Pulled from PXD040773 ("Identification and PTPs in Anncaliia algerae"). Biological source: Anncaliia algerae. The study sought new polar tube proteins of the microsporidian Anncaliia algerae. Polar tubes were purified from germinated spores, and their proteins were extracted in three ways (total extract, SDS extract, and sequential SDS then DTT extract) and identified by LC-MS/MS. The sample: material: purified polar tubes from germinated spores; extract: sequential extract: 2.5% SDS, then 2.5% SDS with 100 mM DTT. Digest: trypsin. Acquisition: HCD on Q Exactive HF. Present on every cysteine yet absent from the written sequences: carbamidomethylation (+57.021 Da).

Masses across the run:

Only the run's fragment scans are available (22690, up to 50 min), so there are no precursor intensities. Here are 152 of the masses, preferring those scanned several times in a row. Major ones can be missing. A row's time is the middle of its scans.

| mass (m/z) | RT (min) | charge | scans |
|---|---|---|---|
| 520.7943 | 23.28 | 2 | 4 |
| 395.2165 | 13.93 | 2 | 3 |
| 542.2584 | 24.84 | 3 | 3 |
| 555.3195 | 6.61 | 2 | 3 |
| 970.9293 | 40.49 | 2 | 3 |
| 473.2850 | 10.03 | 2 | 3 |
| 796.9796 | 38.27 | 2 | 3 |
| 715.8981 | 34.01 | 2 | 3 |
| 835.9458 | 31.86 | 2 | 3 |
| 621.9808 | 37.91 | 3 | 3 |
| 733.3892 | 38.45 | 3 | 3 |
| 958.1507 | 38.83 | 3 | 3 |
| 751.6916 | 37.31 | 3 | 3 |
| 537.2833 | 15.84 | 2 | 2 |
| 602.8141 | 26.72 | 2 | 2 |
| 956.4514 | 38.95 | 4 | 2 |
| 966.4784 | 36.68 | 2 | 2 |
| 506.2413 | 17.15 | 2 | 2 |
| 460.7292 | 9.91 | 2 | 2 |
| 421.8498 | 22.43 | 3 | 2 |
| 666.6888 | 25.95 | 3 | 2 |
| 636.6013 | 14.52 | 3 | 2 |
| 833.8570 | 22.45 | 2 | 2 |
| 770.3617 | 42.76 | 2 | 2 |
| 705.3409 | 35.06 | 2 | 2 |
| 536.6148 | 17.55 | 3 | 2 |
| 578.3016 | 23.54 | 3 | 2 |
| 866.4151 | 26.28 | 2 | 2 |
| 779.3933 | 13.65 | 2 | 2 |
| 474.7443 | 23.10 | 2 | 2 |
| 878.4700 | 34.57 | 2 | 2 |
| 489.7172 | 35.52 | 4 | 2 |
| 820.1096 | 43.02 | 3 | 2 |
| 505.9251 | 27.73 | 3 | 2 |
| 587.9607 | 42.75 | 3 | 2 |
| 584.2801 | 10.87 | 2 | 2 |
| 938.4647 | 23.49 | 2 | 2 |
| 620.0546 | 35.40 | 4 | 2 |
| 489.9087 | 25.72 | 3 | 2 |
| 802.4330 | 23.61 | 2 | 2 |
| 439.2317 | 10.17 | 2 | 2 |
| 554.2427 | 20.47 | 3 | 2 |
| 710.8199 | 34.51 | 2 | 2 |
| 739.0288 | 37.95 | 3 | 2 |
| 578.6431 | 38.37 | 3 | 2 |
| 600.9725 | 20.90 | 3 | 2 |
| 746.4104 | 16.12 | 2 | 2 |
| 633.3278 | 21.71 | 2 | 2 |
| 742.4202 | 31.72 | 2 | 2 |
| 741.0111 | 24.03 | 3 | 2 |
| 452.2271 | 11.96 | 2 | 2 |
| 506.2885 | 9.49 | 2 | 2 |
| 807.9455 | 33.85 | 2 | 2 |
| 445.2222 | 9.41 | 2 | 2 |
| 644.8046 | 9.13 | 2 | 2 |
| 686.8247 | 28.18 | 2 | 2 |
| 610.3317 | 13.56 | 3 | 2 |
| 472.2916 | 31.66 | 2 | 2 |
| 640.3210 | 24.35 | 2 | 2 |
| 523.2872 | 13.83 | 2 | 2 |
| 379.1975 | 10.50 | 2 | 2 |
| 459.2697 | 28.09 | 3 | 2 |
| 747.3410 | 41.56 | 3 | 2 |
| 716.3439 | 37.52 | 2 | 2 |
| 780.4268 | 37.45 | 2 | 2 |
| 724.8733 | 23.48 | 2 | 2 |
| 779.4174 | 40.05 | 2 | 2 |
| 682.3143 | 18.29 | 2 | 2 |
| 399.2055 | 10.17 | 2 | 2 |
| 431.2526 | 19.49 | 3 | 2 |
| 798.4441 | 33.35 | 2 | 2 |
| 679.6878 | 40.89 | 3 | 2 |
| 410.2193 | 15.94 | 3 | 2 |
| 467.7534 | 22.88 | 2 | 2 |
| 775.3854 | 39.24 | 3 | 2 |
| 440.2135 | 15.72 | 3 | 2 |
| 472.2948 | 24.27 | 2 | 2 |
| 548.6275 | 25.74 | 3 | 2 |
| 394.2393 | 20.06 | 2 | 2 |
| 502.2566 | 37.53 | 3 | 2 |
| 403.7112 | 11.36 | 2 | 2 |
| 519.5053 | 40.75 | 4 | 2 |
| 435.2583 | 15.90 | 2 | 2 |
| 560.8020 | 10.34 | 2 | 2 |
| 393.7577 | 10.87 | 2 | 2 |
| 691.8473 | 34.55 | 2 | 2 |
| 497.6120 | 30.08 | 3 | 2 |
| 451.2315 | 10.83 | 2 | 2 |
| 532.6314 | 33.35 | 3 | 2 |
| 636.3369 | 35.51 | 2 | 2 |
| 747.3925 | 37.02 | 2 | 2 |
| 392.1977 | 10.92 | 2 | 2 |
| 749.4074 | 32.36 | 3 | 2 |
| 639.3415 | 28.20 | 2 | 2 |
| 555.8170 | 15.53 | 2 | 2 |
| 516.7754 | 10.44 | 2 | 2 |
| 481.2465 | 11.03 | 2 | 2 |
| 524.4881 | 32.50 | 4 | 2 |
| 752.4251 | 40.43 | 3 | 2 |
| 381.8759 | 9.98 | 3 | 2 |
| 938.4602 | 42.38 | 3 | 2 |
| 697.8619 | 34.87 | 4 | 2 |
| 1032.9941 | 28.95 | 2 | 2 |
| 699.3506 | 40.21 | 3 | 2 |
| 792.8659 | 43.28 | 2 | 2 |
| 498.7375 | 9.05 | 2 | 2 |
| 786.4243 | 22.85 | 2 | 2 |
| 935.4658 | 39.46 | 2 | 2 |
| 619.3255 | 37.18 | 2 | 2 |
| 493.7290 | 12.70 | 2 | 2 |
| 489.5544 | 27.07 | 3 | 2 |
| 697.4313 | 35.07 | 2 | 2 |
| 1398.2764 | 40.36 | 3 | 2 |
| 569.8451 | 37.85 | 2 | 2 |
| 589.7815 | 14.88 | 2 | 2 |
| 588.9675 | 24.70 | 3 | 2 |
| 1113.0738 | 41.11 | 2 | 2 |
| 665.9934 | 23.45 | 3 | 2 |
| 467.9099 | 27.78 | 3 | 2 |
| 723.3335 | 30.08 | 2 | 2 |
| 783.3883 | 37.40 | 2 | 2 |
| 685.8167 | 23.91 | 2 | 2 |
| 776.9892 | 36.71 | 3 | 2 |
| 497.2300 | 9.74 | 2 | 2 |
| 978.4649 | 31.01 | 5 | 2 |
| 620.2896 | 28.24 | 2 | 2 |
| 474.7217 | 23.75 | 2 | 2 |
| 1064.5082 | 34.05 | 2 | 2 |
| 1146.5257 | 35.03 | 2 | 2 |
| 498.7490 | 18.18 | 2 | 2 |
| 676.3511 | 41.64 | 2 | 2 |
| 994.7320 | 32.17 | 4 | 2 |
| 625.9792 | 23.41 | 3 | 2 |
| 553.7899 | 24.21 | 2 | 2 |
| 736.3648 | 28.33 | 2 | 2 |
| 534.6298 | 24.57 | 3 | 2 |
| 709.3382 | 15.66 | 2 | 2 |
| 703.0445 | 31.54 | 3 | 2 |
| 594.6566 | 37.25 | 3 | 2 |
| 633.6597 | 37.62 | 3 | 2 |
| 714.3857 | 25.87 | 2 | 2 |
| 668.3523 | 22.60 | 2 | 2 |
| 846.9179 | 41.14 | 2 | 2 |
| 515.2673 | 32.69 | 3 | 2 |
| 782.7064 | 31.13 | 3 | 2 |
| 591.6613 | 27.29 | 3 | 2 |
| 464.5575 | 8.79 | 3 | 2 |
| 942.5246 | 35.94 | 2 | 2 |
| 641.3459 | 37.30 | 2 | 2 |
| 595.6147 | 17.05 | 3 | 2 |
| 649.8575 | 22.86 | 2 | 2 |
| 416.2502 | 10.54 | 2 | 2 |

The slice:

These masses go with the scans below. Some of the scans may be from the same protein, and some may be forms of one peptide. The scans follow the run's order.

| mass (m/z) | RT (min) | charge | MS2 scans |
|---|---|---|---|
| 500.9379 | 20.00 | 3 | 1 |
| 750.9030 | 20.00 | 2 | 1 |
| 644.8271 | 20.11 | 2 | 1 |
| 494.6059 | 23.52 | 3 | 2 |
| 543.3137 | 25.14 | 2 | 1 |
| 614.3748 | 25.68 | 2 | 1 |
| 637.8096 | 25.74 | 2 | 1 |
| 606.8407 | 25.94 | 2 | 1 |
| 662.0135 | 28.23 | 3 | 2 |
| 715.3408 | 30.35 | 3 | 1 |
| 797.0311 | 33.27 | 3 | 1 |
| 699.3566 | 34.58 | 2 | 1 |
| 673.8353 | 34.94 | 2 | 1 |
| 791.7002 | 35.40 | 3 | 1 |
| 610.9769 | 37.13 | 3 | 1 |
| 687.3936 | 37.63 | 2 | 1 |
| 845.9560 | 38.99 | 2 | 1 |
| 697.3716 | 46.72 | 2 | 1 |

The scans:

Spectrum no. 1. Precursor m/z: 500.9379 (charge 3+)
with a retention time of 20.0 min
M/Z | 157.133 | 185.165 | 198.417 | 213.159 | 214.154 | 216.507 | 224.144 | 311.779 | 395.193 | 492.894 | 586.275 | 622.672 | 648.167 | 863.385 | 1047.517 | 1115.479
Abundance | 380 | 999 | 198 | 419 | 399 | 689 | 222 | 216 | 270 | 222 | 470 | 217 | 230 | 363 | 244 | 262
Proposed peptide: IVQLAINYAAHCK 0.90
Identified fragments: {"185.165": "a2", "213.159": "b2", "586.275": "y5", "863.385": "y7", "1047.517": "y9"}

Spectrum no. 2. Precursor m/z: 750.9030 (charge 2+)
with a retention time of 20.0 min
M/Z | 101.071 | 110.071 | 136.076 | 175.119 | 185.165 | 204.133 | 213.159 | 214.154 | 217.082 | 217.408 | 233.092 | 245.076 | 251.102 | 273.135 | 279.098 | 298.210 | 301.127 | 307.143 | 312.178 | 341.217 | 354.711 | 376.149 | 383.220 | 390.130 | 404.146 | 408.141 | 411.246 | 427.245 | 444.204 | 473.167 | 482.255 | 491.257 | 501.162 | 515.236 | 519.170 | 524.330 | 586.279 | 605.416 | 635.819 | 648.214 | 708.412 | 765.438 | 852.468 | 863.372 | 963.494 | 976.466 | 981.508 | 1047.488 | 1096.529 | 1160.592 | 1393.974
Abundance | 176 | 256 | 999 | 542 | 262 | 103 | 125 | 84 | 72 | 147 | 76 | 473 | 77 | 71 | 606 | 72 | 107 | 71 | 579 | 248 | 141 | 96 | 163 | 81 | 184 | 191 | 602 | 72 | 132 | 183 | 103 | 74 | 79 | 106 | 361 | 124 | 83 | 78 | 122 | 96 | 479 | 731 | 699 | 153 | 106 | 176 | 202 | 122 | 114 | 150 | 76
The same neutral mass as scan 1, at another charge and at about the same time. The peaks in common include scan 1's b2, y5 and y7.
Proposed peptide: IVQLAINYAAHCK 0.99
Identified fragments: {"101.071": "imm(Q)", "110.071": "imm(H)", "136.076": "imm(Y)", "185.165": "a2", "213.159": "b2", "298.210": "internal LAI", "307.143": "y2", "341.217": "b3", "444.204": "y3", "515.236": "y4", "586.279": "y5", "863.372": "y7", "976.466": "y8", "1047.488": "y9", "1160.592": "y10"}

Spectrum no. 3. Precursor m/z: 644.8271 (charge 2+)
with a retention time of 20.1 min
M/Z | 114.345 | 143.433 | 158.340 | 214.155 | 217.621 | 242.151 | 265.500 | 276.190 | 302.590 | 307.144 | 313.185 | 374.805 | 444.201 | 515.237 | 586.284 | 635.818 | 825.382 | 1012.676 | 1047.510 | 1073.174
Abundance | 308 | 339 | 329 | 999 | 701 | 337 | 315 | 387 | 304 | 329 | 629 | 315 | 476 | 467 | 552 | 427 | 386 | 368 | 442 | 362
Relative to scan 2, this peptide measures about 212.15 Da lighter. Shared peaks include that scan's y2, y3, y4, y5 and y9.
Proposed peptide: QLAINYAAHCK 0.99
Identified fragments: {"214.155": "a2", "242.151": "b2", "307.144": "y2", "313.185": "b3", "444.201": "y3", "515.237": "y4", "586.284": "y5", "635.818": "precursor-H2O^2+", "1047.510": "y9"}

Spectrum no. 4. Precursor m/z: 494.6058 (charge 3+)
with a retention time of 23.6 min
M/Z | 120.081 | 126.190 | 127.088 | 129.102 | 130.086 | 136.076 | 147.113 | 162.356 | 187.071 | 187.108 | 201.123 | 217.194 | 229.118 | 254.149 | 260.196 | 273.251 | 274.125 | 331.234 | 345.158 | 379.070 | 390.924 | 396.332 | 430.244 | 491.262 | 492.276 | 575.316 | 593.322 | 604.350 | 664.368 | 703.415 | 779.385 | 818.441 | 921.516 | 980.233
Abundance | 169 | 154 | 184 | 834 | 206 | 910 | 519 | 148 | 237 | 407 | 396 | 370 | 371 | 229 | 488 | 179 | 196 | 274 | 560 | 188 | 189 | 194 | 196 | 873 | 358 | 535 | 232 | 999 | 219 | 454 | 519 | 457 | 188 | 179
Proposed peptide: KTVYTADVLCALK 0.99
Identified fragments: {"129.102": "y1-H2O", "130.086": "y1-NH3", "136.076": "imm(Y)", "147.113": "y1", "187.071": "internal AD", "201.123": "internal TV", "260.196": "y2", "331.234": "y3", "345.158": "internal LCA", "491.262": "y4", "492.276": "b4", "575.316": "b5-H2O", "593.322": "b5", "604.350": "y5", "664.368": "b6", "703.415": "y6", "779.385": "b7", "818.441": "y7"}

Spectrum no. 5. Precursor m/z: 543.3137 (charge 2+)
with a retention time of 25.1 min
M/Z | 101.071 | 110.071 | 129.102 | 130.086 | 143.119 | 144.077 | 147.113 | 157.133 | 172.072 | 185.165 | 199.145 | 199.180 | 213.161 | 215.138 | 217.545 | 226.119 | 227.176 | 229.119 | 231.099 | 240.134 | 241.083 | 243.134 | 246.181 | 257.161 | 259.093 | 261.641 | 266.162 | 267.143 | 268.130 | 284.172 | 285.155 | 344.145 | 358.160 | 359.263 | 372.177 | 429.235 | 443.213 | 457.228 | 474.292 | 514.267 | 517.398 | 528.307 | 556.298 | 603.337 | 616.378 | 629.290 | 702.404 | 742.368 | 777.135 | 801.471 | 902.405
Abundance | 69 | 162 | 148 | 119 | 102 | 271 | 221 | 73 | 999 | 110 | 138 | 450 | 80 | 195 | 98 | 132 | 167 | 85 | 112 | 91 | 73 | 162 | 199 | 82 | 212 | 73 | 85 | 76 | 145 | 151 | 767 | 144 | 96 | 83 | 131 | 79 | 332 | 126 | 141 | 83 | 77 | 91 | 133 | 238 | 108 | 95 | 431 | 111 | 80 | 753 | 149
Proposed peptide: NGIVVEDIVK 0.99
Identified fragments: {"129.102": "y1-H2O", "130.086": "y1-NH3", "144.077": "a2", "147.113": "y1", "172.072": "b2", "185.165": "internal IV-CO", "199.145": "internal VV", "213.161": "internal IV", "229.119": "internal VE", "246.181": "y2", "257.161": "a3", "267.143": "b3-H2O", "268.130": "b3-NH3", "285.155": "b3", "344.145": "internal VED", "358.160": "internal EDI", "359.263": "y3", "443.213": "internal VVED", "457.228": "internal VEDI", "474.292": "y4", "603.337": "y5", "702.404": "y6", "801.471": "y7"}

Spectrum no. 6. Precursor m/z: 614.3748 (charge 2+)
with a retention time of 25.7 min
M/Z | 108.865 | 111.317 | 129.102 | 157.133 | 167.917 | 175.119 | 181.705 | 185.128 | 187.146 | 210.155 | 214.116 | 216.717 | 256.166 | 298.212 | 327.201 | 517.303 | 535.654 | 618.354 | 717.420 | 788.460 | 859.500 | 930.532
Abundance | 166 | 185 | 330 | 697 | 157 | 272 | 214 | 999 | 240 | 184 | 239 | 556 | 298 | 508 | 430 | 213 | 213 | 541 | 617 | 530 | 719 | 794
Proposed peptide: ALLAAAVTTIQR 0.99
Identified fragments: {"157.133": "a2", "175.119": "y1", "185.128": "b2", "214.116": "internal AAA", "256.166": "internal LAA", "298.212": "b3", "327.201": "internal LAAA", "517.303": "y4", "618.354": "y5", "717.420": "y6", "788.460": "y7", "859.500": "y8", "930.532": "y9"}

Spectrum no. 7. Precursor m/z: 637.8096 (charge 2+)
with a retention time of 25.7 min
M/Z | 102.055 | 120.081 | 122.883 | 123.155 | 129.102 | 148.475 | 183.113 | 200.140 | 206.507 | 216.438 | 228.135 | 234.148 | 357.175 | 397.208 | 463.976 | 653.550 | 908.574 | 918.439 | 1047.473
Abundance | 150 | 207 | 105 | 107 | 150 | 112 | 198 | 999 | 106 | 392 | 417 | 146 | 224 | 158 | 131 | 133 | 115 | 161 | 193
Proposed peptide: NLEMAATFYSK 0.90
Identified fragments: {"102.055": "imm(E)", "120.081": "imm(F)", "129.102": "y1-H2O", "200.140": "a2", "228.135": "b2", "234.148": "y2", "357.175": "b3", "397.208": "y3", "918.439": "y8", "1047.473": "y9"}

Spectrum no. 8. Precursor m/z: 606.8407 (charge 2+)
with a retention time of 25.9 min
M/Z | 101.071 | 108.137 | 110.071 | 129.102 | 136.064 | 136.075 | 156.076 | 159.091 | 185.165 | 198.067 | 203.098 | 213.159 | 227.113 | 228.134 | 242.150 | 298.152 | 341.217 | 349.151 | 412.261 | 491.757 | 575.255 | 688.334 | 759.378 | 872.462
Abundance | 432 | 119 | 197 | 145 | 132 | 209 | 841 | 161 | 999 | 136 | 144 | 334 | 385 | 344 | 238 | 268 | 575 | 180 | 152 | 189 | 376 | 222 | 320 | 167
Relative to scan 2, the neutral mass is about 288.12 Da lighter. The peaks in common include scan 2's b2 and b3. Shifted by that mass: that scan's y3 to 156.076 (y1 here), y4 to 227.113 (y2 here), y5 to 298.152 (y3 here), y7 to 575.255 (y5 here), y8 to 688.334 (y6 here).
Proposed peptide: IVQLAINYAAH 0.99
Identified fragments: {"101.071": "imm(Q)", "110.071": "imm(H)", "136.075": "imm(Y)", "156.076": "y1", "185.165": "a2", "213.159": "b2", "227.113": "y2", "228.134": "internal VQ", "242.150": "internal QL", "298.152": "y3", "341.217": "b3", "349.151": "internal NYA", "575.255": "y5", "688.334": "y6", "759.378": "y7", "872.462": "y8"}

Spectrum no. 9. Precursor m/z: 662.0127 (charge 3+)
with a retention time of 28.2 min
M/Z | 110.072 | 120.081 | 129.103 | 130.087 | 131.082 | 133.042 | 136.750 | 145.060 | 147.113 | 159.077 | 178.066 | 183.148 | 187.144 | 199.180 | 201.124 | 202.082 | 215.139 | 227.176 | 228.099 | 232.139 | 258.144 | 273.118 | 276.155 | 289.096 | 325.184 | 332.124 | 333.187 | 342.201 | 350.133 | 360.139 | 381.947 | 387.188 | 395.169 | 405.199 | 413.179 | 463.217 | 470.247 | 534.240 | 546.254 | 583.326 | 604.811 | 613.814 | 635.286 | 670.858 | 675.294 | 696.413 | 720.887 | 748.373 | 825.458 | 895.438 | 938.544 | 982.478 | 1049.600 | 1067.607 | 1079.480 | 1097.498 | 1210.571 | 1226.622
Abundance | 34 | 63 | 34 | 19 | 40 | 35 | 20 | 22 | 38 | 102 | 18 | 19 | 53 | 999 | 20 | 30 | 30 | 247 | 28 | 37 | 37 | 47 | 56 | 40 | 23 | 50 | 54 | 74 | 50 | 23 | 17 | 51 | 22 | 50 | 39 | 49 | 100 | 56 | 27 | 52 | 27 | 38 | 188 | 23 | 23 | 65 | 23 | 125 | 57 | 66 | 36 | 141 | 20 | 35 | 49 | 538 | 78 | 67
Proposed peptide: TGSGGAITICQLELLHTGR 0.99
Identified fragments: {"110.072": "imm(H)", "131.082": "a2", "133.042": "imm(C(cam))", "159.077": "b2", "228.099": "b3-H2O", "232.139": "y2", "333.187": "y3", "413.179": "b6-H2O", "470.247": "y4", "583.326": "y5", "604.811": "y10-H2O^2+", "613.814": "y10^2+", "696.413": "y6", "720.887": "y12^2+", "825.458": "y7", "938.544": "y8", "1226.622": "y10"}
Probably mixed in: IIDSFLTEEEK, 2+, precursor 662.33. Ions: y1 147.113, b2 227.176, y2 276.155, b3 342.201, y3 405.199, y4 534.240, y5 635.286, y6 748.373, y7 895.438, y9 1097.498

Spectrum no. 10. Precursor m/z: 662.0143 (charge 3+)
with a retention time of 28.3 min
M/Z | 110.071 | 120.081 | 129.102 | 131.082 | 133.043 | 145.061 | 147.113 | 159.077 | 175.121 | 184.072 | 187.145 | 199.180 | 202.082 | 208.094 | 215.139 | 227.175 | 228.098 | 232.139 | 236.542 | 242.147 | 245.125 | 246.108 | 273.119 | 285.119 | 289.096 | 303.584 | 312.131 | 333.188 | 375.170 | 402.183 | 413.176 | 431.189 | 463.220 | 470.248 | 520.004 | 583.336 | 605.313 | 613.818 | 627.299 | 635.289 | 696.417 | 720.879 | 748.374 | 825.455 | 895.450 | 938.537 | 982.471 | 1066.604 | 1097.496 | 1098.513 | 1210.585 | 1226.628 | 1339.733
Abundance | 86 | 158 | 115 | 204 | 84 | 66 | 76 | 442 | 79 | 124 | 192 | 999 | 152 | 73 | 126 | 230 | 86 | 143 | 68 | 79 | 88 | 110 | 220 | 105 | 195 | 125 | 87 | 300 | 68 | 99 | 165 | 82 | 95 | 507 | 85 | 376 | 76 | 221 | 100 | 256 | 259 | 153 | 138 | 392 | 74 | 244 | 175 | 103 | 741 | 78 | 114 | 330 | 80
The same precursor as scan 9 and at about the same time. Recurring here: that scan's y4, y5, y6, y7, y8, y10, y10^2+ and y12^2+.
Proposed peptide: TGSGGAITICQLELLHTGR 0.99
Identified fragments: {"110.071": "imm(H)", "131.082": "a2", "133.043": "imm(C(cam))", "145.061": "internal GS", "159.077": "b2", "175.121": "y1", "184.072": "internal GSG-H2O", "187.145": "internal IT-CO", "202.082": "internal GSG", "215.139": "internal IT", "228.098": "b3-H2O", "232.139": "y2", "246.108": "b3", "273.119": "internal SGGA", "285.119": "b4-H2O", "289.096": "internal CQ", "333.188": "y3", "375.170": "internal TIC", "402.183": "internal ICQ", "413.176": "b6-H2O", "431.189": "b6", "470.248": "y4", "583.336": "y5", "605.313": "y10-NH3^2+", "613.818": "y10^2+", "627.299": "b8-H2O", "696.417": "y6", "720.879": "y12^2+", "825.455": "y7", "938.537": "y8", "1066.604": "y9", "1226.628": "y10", "1339.733": "y11"}
Probably mixed in: IIDSFLTEEEK, 2+, precursor 662.33. Ions: y1 147.113, b2 227.175, y5 635.289, y6 748.374, y8 982.471, y9 1097.496, y10 1210.585

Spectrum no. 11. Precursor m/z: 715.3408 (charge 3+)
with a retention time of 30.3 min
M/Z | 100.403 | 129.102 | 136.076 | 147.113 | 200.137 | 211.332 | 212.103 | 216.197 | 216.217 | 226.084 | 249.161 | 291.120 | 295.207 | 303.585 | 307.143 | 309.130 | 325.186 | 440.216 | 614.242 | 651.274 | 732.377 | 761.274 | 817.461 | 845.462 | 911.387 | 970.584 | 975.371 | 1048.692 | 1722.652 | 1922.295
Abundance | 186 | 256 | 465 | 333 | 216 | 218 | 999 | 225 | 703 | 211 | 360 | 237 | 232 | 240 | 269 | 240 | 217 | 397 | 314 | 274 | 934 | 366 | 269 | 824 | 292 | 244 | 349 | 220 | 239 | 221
Proposed peptide: GNHPVLNIPNLDVM(ox)CFCK 0.90
Identified fragments: {"129.102": "y1-H2O", "147.113": "y1", "291.120": "b3-H2O", "307.143": "y2", "309.130": "b3", "325.186": "internal NIP", "440.216": "internal PNLD", "614.242": "y4", "732.377": "b7", "761.274": "y5", "845.462": "b8", "975.371": "y7"}

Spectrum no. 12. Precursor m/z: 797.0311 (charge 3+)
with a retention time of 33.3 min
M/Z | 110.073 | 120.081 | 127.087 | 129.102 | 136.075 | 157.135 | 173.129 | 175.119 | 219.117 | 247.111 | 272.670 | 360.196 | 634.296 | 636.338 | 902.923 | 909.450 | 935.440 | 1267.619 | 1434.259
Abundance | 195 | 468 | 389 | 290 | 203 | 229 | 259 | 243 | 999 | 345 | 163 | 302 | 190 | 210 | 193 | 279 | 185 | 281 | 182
Proposed peptide: M(ox)VICSEADSLKDDWSNSIFR 0.90
Identified fragments: {"120.081": "imm(F)", "175.119": "y1", "219.117": "a2", "247.111": "b2", "360.196": "b3", "634.296": "y10^2+", "636.338": "y5", "909.450": "y7", "935.440": "y16^2+", "1267.619": "y10"}

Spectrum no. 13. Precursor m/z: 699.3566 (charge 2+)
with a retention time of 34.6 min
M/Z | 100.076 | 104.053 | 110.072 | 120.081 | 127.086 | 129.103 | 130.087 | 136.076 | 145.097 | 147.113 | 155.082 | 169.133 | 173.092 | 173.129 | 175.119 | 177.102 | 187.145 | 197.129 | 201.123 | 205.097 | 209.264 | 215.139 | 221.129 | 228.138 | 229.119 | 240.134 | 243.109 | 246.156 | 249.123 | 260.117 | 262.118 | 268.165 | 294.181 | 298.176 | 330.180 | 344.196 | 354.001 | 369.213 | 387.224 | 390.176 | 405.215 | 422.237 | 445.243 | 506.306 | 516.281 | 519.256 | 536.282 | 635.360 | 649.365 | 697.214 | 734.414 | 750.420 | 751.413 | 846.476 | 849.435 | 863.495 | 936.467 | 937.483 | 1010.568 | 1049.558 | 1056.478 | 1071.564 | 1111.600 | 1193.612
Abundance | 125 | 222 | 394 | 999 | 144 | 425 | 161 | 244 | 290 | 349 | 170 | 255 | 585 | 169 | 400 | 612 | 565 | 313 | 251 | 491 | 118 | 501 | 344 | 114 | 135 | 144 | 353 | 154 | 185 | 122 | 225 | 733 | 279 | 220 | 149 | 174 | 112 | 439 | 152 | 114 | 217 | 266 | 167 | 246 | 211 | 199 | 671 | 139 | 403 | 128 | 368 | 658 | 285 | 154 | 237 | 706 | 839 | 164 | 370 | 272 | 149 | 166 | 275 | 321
Proposed peptide: GFGSLSDVEFIAR 0.99
Identified fragments: {"120.081": "imm(F)", "175.119": "y1", "177.102": "a2", "205.097": "b2", "246.156": "y2", "262.118": "b3", "405.215": "internal FGSL", "506.306": "y4", "516.281": "y9-H2O^2+", "635.360": "y5", "734.414": "y6", "849.435": "y7", "936.467": "y8", "1049.558": "y9", "1193.612": "y11"}

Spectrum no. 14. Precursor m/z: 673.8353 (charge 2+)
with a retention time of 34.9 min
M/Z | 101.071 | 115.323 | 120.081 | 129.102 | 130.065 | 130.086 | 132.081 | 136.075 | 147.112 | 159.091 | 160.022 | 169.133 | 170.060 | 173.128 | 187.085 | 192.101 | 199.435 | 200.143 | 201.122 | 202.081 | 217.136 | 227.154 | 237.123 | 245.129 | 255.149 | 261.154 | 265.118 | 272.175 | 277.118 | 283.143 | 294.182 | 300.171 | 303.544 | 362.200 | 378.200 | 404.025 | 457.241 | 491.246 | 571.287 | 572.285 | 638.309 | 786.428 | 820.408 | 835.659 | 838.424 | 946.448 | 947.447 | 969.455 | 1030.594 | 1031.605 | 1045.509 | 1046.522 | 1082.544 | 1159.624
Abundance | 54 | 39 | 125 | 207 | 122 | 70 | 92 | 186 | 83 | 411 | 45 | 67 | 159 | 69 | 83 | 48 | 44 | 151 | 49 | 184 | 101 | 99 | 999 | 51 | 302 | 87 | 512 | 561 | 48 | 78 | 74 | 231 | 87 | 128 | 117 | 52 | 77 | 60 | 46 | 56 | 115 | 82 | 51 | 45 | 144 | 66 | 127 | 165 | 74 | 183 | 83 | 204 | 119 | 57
Proposed peptide: TYLMSLFETNK 0.99
Identified fragments: {"120.081": "imm(F)", "129.102": "y1-H2O", "130.086": "y1-NH3", "136.075": "imm(Y)", "147.112": "y1", "237.123": "a2", "261.154": "y2", "265.118": "b2", "362.200": "y3", "378.200": "b3", "491.246": "y4", "638.309": "y5", "820.408": "y7-H2O", "838.424": "y7", "969.455": "y8", "1082.544": "y9"}

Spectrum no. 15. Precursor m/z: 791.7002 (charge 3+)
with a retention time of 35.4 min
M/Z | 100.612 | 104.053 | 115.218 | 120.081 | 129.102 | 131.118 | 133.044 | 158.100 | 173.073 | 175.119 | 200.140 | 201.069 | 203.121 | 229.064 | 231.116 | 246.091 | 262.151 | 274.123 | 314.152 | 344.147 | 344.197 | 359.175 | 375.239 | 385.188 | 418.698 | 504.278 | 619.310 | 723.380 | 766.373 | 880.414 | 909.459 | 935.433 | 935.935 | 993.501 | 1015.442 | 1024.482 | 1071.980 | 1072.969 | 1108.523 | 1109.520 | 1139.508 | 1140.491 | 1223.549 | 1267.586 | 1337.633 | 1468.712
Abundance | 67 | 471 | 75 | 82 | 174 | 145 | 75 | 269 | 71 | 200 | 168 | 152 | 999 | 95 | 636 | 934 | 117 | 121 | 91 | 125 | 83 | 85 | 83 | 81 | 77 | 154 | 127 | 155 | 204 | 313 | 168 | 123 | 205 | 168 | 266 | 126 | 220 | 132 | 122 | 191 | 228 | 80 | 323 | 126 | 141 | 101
Compared with scan 12, the neutral mass is about 15.99 Da lighter. Recurring here: scan 12's y1, y7 and y16^2+. Moved by the same mass: scan 12's b2 to 231.116, b3 to 344.197.
Proposed peptide: MVICSEADSLKDDWSNSIFR 0.90
Identified fragments: {"104.053": "imm(M)", "120.081": "imm(F)", "133.044": "imm(C(cam))", "175.119": "y1", "203.121": "a2", "231.116": "b2", "274.123": "internal IC", "344.197": "b3", "619.310": "y5-NH3", "723.380": "y6", "909.459": "y7", "935.433": "y16^2+", "935.935": "y16^2+ isotope", "1015.442": "y17^2+", "1024.482": "y8", "1071.980": "y18^2+", "1139.508": "y9", "1267.586": "y10"}
Probably mixed in: MNIDDINFDEISR, 2+, precursor 791.36. Ions: b2 246.091, y2 262.151, b3 359.175, y4 504.278, y6 766.373, y7 880.414, y8 993.501, y9 1108.523, y10 1223.549

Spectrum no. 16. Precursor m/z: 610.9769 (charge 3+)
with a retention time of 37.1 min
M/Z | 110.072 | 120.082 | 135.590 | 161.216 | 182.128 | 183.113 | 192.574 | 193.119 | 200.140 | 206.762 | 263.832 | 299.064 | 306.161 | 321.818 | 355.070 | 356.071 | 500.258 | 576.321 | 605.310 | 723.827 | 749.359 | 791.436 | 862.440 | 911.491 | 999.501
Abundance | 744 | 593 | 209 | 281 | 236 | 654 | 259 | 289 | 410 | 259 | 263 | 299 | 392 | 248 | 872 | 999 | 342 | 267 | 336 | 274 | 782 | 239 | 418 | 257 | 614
Proposed peptide: QVDAATFVHLLNSEMR 0.90
Identified fragments: {"110.072": "imm(H)", "120.082": "imm(F)", "200.140": "a2", "306.161": "y2", "500.258": "y8^2+", "605.310": "precursor-NH3^3+", "749.359": "y6", "862.440": "y7", "999.501": "y8"}

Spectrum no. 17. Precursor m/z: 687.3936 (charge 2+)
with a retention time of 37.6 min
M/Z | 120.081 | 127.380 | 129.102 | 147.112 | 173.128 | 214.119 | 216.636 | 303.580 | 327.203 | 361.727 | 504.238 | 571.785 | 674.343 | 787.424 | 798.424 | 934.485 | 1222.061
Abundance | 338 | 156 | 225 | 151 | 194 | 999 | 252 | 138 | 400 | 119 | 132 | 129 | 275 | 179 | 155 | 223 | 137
Proposed peptide: VNILFLGIDNAGK 0.99
Identified fragments: {"120.081": "imm(F)", "129.102": "y1-H2O", "147.112": "y1", "214.119": "b2", "327.203": "b3", "504.238": "y5", "674.343": "y7", "787.424": "y8", "934.485": "y9"}

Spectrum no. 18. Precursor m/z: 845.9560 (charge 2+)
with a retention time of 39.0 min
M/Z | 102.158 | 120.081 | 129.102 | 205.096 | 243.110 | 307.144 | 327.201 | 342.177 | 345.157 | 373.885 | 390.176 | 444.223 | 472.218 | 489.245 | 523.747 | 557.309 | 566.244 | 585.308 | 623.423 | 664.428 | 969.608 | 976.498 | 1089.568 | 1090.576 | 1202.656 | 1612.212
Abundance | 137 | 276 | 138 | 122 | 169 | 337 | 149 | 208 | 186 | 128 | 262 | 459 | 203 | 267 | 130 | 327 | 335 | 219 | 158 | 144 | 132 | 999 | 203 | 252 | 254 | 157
Proposed peptide: FGANVLLPLSLCVCK 0.99
Identified fragments: {"120.081": "imm(F)", "129.102": "y1-H2O", "205.096": "b2", "243.110": "internal GAN", "307.144": "y2", "327.201": "internal NVL", "342.177": "internal GANV", "390.176": "b4", "472.218": "b5-NH3", "489.245": "b5", "566.244": "y4", "585.308": "b6-NH3", "976.498": "y8", "1089.568": "y9", "1090.576": "y9 isotope", "1202.656": "y10"}

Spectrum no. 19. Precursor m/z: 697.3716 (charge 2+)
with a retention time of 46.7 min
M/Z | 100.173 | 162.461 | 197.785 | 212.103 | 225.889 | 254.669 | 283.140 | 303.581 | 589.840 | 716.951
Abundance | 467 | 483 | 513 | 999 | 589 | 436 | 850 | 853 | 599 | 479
Proposed peptide: NPLIEPFSSVYK 0.60
Identified fragments: {"212.103": "b2"}

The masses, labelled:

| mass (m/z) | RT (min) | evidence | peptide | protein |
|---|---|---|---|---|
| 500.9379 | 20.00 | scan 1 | IVQLAINYAAHCK | Histone H4 (A0A059F5M5) |
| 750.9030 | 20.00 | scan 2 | IVQLAINYAAHCK | Histone H4 (A0A059F5M5) |
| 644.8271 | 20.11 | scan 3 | QLAINYAAHCK | Histone H4 (A0A059F5M5) |
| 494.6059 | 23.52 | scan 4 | KTVYTADVLCALK | Histone H4 (A0A059F5M5) |
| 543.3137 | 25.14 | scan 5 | NGIVVEDIVK | Plectin/eS10 N-terminal domain-containing protein (A0A059F2F8) |
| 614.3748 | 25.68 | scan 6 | ALLAAAVTTIQR | Uncharacterized protein (A0A059EXS7) |
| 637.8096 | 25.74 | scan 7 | NLEMAATFYSK | phosphopyruvate hydratase (A0A059F2B4) |
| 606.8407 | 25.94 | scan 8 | IVQLAINYAAH | Histone H4 (A0A059F5M5) |
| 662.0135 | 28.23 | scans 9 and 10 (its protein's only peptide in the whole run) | TGSGGAITICQLELLHTGR | 40S ribosomal protein S28 (A0A059EYY7) (rests on one peptide) |
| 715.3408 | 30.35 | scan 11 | GNHPVLNIPNLDVM(ox)CFCK | Plectin/eS10 N-terminal domain-containing protein (A0A059F2F8) |
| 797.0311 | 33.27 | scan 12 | M(ox)VICSEADSLKDDWSNSIFR | Uncharacterized protein (A0A059EXS7) |
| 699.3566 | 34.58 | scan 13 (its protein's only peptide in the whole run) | GFGSLSDVEFIAR | Transcription initiation factor IIF subunit beta (A0A059F0N2) (rests on one peptide) |
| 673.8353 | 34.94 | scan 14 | TYLMSLFETNK | Hydroxymethylglutaryl-CoA synthase (A0A059F4S5) |
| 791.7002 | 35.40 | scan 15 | MVICSEADSLKDDWSNSIFR | Uncharacterized protein (A0A059EXS7) |
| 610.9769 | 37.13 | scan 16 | QVDAATFVHLLNSEMR | Hydroxymethylglutaryl-CoA synthase (A0A059F4S5) |
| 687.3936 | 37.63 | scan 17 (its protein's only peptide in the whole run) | VNILFLGIDNAGK | Small COPII coat GTPase SAR1 (A0A059F1M0) (rests on one peptide) |
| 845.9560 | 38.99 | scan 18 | FGANVLLPLSLCVCK | phosphopyruvate hydratase (A0A059F2B4) |
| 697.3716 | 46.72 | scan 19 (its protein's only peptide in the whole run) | NPLIEPFSSVYK (uncertain) | poly(A)-specific ribonuclease (A0A059EZH0), if the peptide is right (rests on one peptide) |

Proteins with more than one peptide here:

- Scans 1, 2, 3, 4 and 8: 4 peptides of Histone H4 (H312_00327, A0A059F5M5). These scans cover residues 70-82 and 84-96 of its 106 residues.
- Scans 5 and 11: 2 peptides of Plectin/eS10 N-terminal domain-containing protein (H312_01293, A0A059F2F8). These scans cover residues 20-47 of its 104 residues.
- Scans 6, 12 and 15: 2 peptides of Uncharacterized protein (H312_02945, A0A059EXS7). These scans cover residues 55-66 and 106-125 of its 173 residues.
- Scans 7 and 18: 2 peptides of phosphopyruvate hydratase (H312_01500, A0A059F2B4). These scans cover residues 104-118 and 177-187 of its 409 residues.
- Scans 14 and 16: 2 peptides of Hydroxymethylglutaryl-CoA synthase (H312_00316, A0A059F4S5). These scans cover residues 100-110 and 336-351 of its 381 residues.